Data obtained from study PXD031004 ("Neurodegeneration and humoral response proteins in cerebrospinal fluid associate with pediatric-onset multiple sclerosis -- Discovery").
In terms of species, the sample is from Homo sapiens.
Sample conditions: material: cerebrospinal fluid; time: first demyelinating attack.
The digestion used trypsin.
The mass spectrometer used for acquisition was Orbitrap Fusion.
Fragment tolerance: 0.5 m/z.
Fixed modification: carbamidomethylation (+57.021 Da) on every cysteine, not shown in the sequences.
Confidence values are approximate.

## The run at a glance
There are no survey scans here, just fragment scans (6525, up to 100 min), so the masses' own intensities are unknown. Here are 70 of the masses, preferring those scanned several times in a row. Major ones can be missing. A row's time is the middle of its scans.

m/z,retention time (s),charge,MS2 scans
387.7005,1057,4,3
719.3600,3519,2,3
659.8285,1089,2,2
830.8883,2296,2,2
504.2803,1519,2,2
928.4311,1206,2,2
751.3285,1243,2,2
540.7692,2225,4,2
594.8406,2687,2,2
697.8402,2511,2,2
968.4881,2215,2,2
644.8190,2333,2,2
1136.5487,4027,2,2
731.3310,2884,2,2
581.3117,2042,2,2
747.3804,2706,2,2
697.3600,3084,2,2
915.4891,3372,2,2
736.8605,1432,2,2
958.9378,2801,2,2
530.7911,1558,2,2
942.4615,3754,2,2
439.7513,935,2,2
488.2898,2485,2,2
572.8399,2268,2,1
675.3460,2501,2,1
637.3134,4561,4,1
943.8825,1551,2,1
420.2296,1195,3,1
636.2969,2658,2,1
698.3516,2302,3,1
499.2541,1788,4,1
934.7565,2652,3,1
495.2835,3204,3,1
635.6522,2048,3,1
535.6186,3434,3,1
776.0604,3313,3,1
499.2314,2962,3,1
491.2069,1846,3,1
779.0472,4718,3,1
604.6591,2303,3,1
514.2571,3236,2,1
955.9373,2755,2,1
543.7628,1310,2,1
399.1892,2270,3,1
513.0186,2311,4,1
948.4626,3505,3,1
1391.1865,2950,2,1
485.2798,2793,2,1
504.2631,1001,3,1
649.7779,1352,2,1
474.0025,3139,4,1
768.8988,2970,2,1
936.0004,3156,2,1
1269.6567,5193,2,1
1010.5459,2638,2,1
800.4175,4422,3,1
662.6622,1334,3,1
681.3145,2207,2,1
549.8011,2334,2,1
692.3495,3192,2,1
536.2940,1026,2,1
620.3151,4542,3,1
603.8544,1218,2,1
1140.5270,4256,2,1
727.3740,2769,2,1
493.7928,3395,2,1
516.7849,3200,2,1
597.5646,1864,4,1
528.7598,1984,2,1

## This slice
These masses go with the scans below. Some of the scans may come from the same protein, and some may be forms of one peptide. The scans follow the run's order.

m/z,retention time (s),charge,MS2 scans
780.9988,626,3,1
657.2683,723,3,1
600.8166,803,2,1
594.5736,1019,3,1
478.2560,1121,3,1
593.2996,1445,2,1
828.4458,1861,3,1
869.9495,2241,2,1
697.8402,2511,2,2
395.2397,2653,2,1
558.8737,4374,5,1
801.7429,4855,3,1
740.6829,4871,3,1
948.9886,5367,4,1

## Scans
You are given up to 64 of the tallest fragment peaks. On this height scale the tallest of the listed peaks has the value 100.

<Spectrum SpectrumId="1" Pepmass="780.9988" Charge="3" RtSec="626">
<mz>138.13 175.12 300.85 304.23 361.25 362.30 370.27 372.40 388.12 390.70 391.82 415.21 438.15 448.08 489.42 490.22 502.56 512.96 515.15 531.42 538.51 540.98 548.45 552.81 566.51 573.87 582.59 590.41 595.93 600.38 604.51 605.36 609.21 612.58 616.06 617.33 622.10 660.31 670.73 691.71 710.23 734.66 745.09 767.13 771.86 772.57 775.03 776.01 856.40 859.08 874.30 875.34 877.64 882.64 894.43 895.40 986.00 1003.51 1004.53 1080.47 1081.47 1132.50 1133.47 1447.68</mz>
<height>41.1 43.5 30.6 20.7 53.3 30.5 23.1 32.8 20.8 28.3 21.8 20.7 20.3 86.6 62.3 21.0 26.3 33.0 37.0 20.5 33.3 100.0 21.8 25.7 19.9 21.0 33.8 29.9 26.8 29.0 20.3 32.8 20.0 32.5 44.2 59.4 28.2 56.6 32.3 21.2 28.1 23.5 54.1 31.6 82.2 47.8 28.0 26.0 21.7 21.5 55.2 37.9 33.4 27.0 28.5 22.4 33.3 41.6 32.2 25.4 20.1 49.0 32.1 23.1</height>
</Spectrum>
Likeliest peptide: SQREDEEEEEGENYQKGER
Chance of being right: 99%
Alternatives: none found
Fragment ions:
175.12  y1
304.23  y2
361.25  y3
372.40  b3
390.70  y6 2+
438.15  b7 2+
489.42  y4
502.56  b8 2+
540.98  y9 2+
566.51  b9 2+
600.38  y5-NH3
605.36  y10 2+
617.33  y5
734.66  y12 2+
775.03  p-H2O 3+
856.40  b7-H2O
874.30  b7
875.34  b7 13C
894.43  y7
1003.51  b8
1004.53  b8 13C
1080.47  y9
1081.47  y9 13C
1132.50  b9
1133.47  b9 13C
1447.68  b12

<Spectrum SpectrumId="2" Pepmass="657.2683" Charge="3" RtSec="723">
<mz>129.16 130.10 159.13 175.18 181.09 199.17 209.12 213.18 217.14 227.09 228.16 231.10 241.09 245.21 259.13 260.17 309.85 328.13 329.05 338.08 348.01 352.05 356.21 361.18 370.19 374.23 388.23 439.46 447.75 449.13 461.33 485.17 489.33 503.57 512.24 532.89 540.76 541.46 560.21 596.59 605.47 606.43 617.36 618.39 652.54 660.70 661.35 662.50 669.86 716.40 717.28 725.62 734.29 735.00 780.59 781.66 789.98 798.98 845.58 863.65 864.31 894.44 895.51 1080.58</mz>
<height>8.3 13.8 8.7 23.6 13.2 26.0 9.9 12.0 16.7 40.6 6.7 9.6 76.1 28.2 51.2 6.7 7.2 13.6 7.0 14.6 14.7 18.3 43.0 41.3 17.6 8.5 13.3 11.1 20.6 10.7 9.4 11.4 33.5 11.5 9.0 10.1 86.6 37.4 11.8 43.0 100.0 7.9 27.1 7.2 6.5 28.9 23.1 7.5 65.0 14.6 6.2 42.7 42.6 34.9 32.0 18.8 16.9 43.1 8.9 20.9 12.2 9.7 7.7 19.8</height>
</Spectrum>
Compared with scan 1, the neutral mass is about 371.19 Da lighter. The peaks in common include that scan's y3, y4, y5, y7, y9, y9 2+, y10 2+ and y12 2+.
Likeliest peptide: EDEEEEEGENYQKGER
Chance of being right: 99%
Alternatives: none found
Fragment ions:
175.18  y1
217.14  a2
227.09  b2-H2O
245.21  b2 or y4 2+
361.18  y3
374.23  b3
447.75  y7 2+
485.17  b4-H2O
489.33  y4
512.24  y8 2+
540.76  y9 2+
605.47  y10 2+
617.36  y5
618.39  y5 13C
669.86  y11 2+
734.29  y12 2+
780.59  y6
781.66  y6 13C
789.98  y13-H2O 2+
798.98  y13 2+
863.65  y14 2+
894.44  y7
1080.58  y9

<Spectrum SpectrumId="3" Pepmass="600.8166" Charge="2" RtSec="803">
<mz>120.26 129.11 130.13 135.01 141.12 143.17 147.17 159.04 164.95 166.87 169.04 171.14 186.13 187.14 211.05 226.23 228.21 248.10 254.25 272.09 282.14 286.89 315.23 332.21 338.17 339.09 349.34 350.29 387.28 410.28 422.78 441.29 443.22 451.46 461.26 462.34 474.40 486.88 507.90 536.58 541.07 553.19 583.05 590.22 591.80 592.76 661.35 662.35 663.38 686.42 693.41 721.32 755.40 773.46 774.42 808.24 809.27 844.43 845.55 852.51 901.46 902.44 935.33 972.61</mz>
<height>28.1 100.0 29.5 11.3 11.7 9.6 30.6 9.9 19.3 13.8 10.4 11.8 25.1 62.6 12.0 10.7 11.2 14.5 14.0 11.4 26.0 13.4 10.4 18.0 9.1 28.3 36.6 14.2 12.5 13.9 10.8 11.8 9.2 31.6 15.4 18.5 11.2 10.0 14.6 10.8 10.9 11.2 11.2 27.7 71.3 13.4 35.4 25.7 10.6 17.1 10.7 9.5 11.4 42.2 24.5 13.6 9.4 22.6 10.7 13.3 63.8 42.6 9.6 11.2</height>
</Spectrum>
Likeliest peptide: EGLGASSHITTK
Chance of being right: 99%
Alternatives: none found
Fragment ions:
129.11  y1-H2O
147.17  y1
159.04  a2
169.04  b2-H2O
187.14  b2
248.10  y2
282.14  b3-H2O
332.21  y3-NH3
349.34  y3
387.28  y7 2+
410.28  b5-H2O
422.78  y8 2+
451.46  y9 2+
462.34  y4
507.90  y10 2+
536.58  y11 2+
591.80  p-H2O 2+
686.42  y6
721.32  b8-H2O
755.40  y7-H2O
773.46  y7
774.42  y7 13C
844.43  y8
845.55  y8 13C
852.51  b9
901.46  y9
902.44  y9 13C

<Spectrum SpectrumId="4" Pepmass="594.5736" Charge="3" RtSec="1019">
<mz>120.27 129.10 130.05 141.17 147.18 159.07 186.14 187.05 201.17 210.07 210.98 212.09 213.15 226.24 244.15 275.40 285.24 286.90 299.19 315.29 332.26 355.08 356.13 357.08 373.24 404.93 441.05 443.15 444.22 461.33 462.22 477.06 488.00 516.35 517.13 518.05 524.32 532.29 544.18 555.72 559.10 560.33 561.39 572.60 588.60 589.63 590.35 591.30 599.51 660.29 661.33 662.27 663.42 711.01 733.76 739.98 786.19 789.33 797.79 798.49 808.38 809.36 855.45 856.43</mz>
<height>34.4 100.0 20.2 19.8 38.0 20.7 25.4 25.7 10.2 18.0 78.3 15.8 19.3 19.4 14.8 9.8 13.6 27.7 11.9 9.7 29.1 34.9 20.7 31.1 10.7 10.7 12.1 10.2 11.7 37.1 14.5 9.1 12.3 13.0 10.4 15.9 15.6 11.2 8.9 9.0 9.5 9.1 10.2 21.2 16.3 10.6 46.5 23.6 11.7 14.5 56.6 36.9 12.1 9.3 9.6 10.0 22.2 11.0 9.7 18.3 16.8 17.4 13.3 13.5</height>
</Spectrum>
Likeliest peptide: CNM[Oxidation]SSDGSEHSLEGQK
Chance of being right: 99%
Alternatives: none found
Fragment ions:
147.18  y1
332.26  y3
444.22  y4-NH3
461.33  y4
462.22  y4 13C
561.39  b10 2+
661.33  y6 or b12 2+
798.49  y7

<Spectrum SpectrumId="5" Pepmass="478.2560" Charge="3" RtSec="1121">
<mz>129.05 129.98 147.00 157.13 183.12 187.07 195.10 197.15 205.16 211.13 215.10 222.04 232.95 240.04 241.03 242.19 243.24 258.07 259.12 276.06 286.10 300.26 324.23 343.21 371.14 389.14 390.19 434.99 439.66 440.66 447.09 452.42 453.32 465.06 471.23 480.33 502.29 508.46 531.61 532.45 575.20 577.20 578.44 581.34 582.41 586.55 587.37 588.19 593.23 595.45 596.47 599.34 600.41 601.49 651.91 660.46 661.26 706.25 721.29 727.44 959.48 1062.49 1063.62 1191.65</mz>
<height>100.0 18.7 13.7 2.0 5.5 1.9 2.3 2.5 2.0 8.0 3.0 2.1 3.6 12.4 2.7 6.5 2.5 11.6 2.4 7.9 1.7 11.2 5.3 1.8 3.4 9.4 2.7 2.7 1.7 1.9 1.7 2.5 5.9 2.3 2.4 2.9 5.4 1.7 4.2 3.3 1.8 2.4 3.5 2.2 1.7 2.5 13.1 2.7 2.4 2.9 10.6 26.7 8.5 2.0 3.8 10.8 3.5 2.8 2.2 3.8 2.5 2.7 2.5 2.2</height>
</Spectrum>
Likeliest peptide: EELVEESQTKLK
Chance of being right: 98%
Alternatives: none found
Fragment ions:
129.05  y1-H2O
147.00  y1
453.32  b4-H2O
587.37  b10 2+
599.34  y5-H2O

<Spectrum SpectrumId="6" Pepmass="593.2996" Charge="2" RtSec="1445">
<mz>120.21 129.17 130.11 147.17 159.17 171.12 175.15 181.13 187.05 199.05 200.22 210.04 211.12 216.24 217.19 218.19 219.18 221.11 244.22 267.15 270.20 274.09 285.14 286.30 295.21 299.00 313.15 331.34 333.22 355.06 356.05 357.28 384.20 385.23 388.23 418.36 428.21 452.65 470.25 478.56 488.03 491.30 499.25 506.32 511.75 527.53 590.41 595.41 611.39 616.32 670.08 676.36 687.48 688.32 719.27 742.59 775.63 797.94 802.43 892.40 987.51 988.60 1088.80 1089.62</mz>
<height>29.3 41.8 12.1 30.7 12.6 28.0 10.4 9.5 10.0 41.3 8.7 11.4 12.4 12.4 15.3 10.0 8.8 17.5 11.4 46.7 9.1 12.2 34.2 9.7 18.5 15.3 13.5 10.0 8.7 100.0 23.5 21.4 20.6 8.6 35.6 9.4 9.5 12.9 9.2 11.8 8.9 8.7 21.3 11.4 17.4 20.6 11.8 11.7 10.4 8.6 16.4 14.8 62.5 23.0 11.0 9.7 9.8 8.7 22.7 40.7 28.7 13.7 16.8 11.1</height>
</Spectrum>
Likeliest peptide: PTNADPVCLAK
Chance of being right: 99%
Alternatives: none found
Fragment ions:
129.17  y1-H2O
147.17  y1
171.12  a2
181.13  b2-H2O
199.05  b2
218.19  y2
285.14  a3
295.21  b3-H2O
313.15  b3
331.34  y3
384.20  b4
491.30  y4
499.25  b5
590.41  y5
687.48  y6
688.32  y6 13C
802.43  y7
987.51  y9
988.60  y9 13C

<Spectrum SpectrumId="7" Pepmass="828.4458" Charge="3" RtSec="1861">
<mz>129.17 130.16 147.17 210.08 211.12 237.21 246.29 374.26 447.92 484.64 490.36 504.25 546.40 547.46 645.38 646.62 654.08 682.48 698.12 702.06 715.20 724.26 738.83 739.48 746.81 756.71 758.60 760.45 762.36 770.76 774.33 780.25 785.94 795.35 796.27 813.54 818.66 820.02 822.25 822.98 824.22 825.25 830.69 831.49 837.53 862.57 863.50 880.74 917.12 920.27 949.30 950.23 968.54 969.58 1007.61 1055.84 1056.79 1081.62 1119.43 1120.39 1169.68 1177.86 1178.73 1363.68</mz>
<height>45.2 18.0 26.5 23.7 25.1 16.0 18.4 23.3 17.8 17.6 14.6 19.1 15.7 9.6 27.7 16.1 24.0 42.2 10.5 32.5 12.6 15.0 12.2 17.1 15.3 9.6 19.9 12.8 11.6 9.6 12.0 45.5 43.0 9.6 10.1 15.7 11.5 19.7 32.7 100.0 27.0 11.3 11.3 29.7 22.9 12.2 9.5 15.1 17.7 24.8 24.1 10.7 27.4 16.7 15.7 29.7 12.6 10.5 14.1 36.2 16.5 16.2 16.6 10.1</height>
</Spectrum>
Likeliest peptide: KAEEEHLGILGPQLHADVGDKVK
Chance of being right: 99%
Alternatives: none found
Fragment ions:
129.17  y1-H2O
147.17  y1
246.29  y2
374.26  y3
447.92  b8 2+
504.25  b9 2+
546.40  y5
645.38  y6
654.08  y12 2+
682.48  y13 2+
702.06  b13 2+
724.26  b6
738.83  y14 2+
758.60  b14 2+
760.45  y7
762.36  y21 3+
785.94  y22 3+
795.35  y15 2+
831.49  y8
837.53  b7
862.57  b16 2+
880.74  y17 2+
920.27  b17 2+
949.30  y18 2+
968.54  y9
1007.61  b9
1055.84  b20 2+
1081.62  y10
1363.68  y13

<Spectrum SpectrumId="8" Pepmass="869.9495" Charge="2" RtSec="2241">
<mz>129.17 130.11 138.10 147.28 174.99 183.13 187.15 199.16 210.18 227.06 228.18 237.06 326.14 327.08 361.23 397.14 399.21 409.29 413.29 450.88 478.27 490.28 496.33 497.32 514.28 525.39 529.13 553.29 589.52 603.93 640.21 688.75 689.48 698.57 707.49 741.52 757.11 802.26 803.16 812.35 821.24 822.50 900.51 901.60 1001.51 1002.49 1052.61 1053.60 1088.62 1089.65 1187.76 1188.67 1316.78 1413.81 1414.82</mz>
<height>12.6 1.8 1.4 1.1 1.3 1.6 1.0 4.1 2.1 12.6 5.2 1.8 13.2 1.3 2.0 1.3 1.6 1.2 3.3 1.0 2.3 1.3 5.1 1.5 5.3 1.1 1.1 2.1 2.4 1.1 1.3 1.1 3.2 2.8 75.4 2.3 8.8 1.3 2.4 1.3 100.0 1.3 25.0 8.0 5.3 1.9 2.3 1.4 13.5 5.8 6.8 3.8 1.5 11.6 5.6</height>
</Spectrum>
Likeliest peptide: MPPATGGGLAESELRPR
Chance of being right: 90%
Alternatives: none found
Fragment ions:
326.14  b3
698.57  y14-H2O 2+
707.49  y14 2+
757.11  y6
1052.61  y9-H2O
1413.81  y14
1414.82  y14 13C

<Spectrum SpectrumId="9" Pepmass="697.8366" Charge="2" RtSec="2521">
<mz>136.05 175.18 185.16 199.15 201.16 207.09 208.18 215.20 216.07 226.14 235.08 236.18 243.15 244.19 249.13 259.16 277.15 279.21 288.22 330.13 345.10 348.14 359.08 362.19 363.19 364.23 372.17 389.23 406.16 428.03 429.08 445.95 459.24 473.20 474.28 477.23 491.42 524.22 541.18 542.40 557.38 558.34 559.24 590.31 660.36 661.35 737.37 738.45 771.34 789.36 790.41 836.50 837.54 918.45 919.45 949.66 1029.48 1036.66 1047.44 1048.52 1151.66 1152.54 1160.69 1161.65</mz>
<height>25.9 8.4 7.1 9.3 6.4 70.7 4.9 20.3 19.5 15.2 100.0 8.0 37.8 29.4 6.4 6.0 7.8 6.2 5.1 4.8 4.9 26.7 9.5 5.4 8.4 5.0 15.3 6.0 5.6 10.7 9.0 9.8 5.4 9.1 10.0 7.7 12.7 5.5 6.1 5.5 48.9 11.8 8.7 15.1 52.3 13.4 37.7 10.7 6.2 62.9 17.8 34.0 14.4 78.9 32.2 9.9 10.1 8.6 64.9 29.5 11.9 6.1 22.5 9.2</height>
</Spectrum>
Likeliest peptide: IEEGQTLM[Oxidation]ICGK
Chance of being right: 90%
Alternatives: MTDEEIMEKLR (prob. 5%)
Another sequence also explains some of the peaks.
Fragment ions, assuming the first:
215.20  a2
226.14  b2-NH3
243.15  b2
372.17  b3
459.24  y4-H2O
477.23  y4
557.38  b5
558.34  b5 13C
737.37  y6
738.45  y6 13C
771.34  b7
918.45  b8
919.45  b8 13C

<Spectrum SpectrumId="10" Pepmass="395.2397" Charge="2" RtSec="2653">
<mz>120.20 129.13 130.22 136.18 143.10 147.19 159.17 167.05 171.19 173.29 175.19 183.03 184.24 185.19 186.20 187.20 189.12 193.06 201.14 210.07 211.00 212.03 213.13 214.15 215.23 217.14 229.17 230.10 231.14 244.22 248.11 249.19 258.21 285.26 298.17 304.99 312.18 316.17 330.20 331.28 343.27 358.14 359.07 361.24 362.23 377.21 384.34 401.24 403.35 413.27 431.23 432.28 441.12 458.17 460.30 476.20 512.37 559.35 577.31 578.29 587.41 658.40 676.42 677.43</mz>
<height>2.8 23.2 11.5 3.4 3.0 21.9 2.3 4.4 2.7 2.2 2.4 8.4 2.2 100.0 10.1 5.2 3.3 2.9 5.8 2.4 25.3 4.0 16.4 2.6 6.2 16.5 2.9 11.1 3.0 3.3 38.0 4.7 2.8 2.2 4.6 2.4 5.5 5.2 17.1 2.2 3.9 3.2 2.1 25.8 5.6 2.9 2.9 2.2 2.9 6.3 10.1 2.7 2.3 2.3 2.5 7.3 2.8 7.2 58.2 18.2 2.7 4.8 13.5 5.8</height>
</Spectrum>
Likeliest peptide: LVTDLTK
Chance of being right: 95%
Alternatives: none found
Fragment ions:
129.13  y1-H2O
147.19  y1
185.19  a2
213.13  b2
230.10  y2-H2O
248.11  y2
343.27  y3-H2O
361.24  y3
362.23  y3 13C
476.20  y4
559.35  y5-H2O
577.31  y5
578.29  y5 13C
658.40  y6-H2O
676.42  y6
677.43  y6 13C

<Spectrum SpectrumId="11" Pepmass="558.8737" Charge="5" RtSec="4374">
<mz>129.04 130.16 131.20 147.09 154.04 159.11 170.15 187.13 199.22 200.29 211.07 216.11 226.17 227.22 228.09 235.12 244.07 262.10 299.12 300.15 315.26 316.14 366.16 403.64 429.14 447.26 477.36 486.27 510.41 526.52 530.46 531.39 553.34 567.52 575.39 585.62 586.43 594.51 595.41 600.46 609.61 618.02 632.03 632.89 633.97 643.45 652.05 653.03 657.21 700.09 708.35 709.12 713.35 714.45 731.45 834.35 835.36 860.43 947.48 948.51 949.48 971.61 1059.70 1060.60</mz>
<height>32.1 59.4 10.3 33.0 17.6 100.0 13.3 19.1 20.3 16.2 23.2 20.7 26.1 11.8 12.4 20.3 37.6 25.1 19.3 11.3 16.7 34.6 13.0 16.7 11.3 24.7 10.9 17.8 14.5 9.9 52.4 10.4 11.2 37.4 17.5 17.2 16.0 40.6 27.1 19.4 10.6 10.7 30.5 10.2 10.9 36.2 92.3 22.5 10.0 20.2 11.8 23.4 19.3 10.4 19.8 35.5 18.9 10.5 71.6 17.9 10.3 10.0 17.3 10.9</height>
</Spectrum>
Likeliest peptide: SM[Oxidation]GGKEDLIWELLNQ[Deamidated]AQEHFGKDK
Chance of being right: 40%
Alternatives: SM[Oxidation]GGKEDLIWELLN[Deamidated]QAQEHFGKDK (prob. 30%); SM[Oxidation]GGKEDLIWELLNQAQ[Deamidated]EHFGKDK (prob. 25%)
Localization is not certain.
Fragment ions, assuming the first:
129.04  y1-H2O
147.09  y1
159.11  immonium W
235.12  b2
262.10  y2
366.16  y6 2+
447.26  y4
477.36  b5
530.46  y9 2+
567.52  b10 2+
594.51  y5
632.03  b11 2+
652.05  y11 2+
708.35  y12 2+
713.35  y6-H2O
714.45  y6-H2O 13C
731.45  y6
834.35  b8
835.36  b8 13C
860.43  y7
947.48  b9
948.51  b9 13C

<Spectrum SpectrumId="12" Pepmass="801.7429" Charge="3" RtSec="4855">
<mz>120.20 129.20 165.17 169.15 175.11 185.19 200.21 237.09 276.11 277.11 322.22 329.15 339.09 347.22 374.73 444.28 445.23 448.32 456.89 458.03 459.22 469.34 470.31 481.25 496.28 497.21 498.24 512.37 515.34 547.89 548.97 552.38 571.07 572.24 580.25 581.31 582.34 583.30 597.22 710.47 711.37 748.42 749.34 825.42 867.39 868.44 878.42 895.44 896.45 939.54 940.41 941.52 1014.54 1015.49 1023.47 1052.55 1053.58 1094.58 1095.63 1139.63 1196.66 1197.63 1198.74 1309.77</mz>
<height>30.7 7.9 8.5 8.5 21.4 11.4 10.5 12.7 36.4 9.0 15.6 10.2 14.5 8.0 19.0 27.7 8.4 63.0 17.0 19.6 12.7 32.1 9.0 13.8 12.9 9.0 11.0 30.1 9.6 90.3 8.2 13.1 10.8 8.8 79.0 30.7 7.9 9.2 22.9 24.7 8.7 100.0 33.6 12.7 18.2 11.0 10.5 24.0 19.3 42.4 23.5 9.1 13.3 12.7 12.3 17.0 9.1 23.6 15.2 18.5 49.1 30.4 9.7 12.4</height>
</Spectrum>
Likeliest peptide: HVEDVPAFQALGSLNDLQFFR
Chance of being right: 99%
Alternatives: none found
Fragment ions:
120.20  immonium F
175.11  y1
237.09  b2
322.22  y2
374.73  b7 2+
448.32  b8 2+
469.34  y3
470.31  y3 13C
481.25  b4
512.37  b9 2+
547.89  b10 2+
580.25  b5
581.31  b5 13C
597.22  y4
710.47  y5
711.37  y5 13C
748.42  b7
749.34  b7 13C
825.42  y6
895.44  b8
939.54  y7
940.41  y7 13C
1023.47  b9
1052.55  y8
1053.58  y8 13C
1094.58  b10
1095.63  b10 13C
1139.63  y9
1196.66  y10
1197.63  y10 13C
1309.77  y11

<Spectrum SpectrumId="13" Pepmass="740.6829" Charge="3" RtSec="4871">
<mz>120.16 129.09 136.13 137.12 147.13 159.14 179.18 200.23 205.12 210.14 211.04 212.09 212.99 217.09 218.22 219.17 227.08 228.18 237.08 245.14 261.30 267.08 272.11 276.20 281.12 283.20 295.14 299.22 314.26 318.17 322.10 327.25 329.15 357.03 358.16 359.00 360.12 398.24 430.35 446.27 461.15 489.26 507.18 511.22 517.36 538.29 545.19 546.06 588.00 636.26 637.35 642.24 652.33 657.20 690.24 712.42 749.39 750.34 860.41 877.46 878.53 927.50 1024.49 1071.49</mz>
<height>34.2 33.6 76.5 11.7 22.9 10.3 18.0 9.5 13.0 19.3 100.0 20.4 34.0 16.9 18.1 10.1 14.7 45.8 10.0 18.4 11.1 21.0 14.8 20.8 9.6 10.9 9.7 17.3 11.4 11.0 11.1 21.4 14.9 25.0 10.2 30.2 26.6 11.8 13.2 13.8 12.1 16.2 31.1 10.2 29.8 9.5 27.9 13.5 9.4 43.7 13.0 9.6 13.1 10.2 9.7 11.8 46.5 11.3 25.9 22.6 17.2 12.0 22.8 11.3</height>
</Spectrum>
Likeliest peptide: VQVAFPFDEYFQIECEAK
Chance of being right: 99%
Alternatives: none found
Fragment ions:
120.16  immonium F
129.09  y1-H2O
136.13  immonium Y
147.13  y1
210.14  b2-H2O
218.22  y2
228.18  b2
299.22  a3
327.25  b3
398.24  b4
489.26  y4-H2O
507.18  y4
517.36  b9 2+ or a5
636.26  y5
637.35  y5 13C
749.39  y6
750.34  y6 13C
860.41  y7-NH3
877.46  y7
1024.49  y8

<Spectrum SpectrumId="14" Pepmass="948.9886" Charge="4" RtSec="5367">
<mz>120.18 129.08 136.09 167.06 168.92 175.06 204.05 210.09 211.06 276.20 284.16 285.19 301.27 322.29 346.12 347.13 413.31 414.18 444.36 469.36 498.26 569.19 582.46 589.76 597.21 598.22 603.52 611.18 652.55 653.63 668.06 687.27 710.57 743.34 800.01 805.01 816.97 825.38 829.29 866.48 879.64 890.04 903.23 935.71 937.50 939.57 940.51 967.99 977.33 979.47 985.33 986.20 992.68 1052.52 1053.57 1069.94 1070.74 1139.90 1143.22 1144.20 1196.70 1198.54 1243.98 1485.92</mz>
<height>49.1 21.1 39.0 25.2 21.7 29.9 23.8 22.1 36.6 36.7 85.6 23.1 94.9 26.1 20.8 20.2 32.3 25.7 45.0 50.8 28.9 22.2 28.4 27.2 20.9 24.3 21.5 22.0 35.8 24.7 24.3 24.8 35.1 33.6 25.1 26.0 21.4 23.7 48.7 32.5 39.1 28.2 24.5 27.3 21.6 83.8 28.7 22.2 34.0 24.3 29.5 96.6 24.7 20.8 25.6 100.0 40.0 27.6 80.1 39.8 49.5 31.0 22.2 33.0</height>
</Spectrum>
Against scan 12, this peptide measures about 1389.72 Da heavier. The peaks in common include that scan's y3, y4, y5, y6, y7, y8, y9 and y10. Moved by the same mass, divided by the ion's charge: scan 12's b7 2+ to 1069.94 (b19 2+ here), b8 2+ to 1143.22 (b20 2+ here).
Likeliest peptide: YSLTYIYTGLSKHVEDVPAFQALGSLNDLQFFR
Chance of being right: 99%
Alternatives: none found
Fragment ions:
120.18  immonium F
136.09  immonium Y
175.06  y1
322.29  y2
413.31  y6 2+
469.36  y3
597.21  y4
710.57  y5
825.38  y6
866.48  b23 3+
939.57  y7
940.51  y7 13C
1052.52  y8
1069.94  b19 2+
1139.90  y9
1143.22  b20 2+
1196.70  y10

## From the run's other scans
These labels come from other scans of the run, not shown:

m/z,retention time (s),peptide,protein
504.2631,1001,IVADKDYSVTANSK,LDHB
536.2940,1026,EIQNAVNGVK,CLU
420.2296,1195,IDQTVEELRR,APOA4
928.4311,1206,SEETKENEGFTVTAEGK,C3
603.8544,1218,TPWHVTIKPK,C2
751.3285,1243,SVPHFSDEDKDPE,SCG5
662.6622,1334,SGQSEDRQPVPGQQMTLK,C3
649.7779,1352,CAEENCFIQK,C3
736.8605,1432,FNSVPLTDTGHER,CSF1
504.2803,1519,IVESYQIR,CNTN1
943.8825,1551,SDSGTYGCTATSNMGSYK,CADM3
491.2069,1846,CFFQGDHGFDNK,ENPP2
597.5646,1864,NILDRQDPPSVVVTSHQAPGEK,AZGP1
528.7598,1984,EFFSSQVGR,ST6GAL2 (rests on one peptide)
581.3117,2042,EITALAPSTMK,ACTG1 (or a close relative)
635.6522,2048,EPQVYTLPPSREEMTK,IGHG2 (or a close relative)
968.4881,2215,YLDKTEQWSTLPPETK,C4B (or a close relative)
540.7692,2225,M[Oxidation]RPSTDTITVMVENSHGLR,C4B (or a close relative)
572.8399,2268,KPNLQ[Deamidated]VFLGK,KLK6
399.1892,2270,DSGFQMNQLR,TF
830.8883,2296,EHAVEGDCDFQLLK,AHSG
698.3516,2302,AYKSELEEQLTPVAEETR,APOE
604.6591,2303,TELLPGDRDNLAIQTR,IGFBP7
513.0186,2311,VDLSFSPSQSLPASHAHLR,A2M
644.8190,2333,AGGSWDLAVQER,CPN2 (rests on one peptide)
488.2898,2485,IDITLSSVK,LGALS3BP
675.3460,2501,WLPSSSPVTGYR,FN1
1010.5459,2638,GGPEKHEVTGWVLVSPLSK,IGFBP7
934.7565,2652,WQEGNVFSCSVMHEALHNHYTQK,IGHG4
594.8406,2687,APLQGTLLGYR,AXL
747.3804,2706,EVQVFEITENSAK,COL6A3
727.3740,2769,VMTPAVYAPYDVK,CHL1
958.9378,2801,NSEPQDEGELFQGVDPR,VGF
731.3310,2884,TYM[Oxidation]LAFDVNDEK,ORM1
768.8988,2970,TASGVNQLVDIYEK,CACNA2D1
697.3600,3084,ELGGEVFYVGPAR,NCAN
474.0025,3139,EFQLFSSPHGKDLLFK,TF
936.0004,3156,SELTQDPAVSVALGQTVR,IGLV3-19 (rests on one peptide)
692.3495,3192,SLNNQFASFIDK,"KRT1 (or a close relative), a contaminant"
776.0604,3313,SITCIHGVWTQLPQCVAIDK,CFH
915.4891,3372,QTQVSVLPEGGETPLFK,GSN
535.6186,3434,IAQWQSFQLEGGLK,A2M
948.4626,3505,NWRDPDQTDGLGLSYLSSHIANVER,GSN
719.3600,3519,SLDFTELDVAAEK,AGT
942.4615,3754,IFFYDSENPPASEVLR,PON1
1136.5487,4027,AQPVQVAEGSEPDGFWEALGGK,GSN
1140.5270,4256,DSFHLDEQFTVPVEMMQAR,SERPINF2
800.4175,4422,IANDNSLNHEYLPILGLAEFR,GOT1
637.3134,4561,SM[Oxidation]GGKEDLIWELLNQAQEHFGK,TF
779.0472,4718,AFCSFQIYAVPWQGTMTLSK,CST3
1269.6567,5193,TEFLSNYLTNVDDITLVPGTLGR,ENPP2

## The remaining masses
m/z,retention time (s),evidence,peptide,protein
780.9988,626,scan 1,SQREDEEEEEGENYQKGER,CHGB
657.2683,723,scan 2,EDEEEEEGENYQKGER,CHGB
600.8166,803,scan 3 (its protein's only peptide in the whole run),EGLGASSHITTK,GFRA1 (rests on one peptide)
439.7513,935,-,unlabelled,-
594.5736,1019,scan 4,CNM[Oxidation]SSDGSEHSLEGQK,PTPRZ1
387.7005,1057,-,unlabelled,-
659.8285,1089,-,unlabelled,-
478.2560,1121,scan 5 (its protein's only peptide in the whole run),EELVEESQTKLK,PUDP (rests on one peptide)
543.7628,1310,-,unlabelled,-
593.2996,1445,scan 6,PTNADPVCLAK,CP
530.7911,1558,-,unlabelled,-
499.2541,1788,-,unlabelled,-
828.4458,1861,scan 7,KAEEEHLGILGPQLHADVGDKVK,CP
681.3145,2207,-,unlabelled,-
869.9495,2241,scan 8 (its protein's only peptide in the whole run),MPPATGGGLAESELRPR,POMT2 (rests on one peptide)
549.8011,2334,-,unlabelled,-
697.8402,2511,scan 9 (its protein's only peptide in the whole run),IEEGQTLM[Oxidation]ICGK,RAD54B (rests on one peptide)
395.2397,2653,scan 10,LVTDLTK,ALB
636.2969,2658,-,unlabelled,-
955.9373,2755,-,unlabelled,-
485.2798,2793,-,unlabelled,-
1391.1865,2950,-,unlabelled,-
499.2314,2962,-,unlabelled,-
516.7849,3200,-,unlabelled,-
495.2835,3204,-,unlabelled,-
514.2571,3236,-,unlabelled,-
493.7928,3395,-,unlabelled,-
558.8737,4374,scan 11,SM[Oxidation]GGKEDLIWELLNQ[Deamidated]AQEHFGKDK (site uncertain),TF
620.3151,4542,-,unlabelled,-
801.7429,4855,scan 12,HVEDVPAFQALGSLNDLQFFR,AZGP1
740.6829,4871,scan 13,VQVAFPFDEYFQIECEAK,CHL1
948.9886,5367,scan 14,YSLTYIYTGLSKHVEDVPAFQALGSLNDLQFFR,AZGP1

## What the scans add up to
- Scans 1 and 2: 2 peptides of Secretogranin-1 (CHGB, P05060). These scans cover residues 160-178 of its 677 residues.
- Scans 6 and 7: 2 peptides of Ceruloplasmin (CP, P00450). These scans cover residues 527-537 and 799-821 of its 1065 residues.
- Scans 12 and 14: 2 peptides of Zinc-alpha-2-glycoprotein (AZGP1, P25311). These scans cover residues 28-60 of its 298 residues.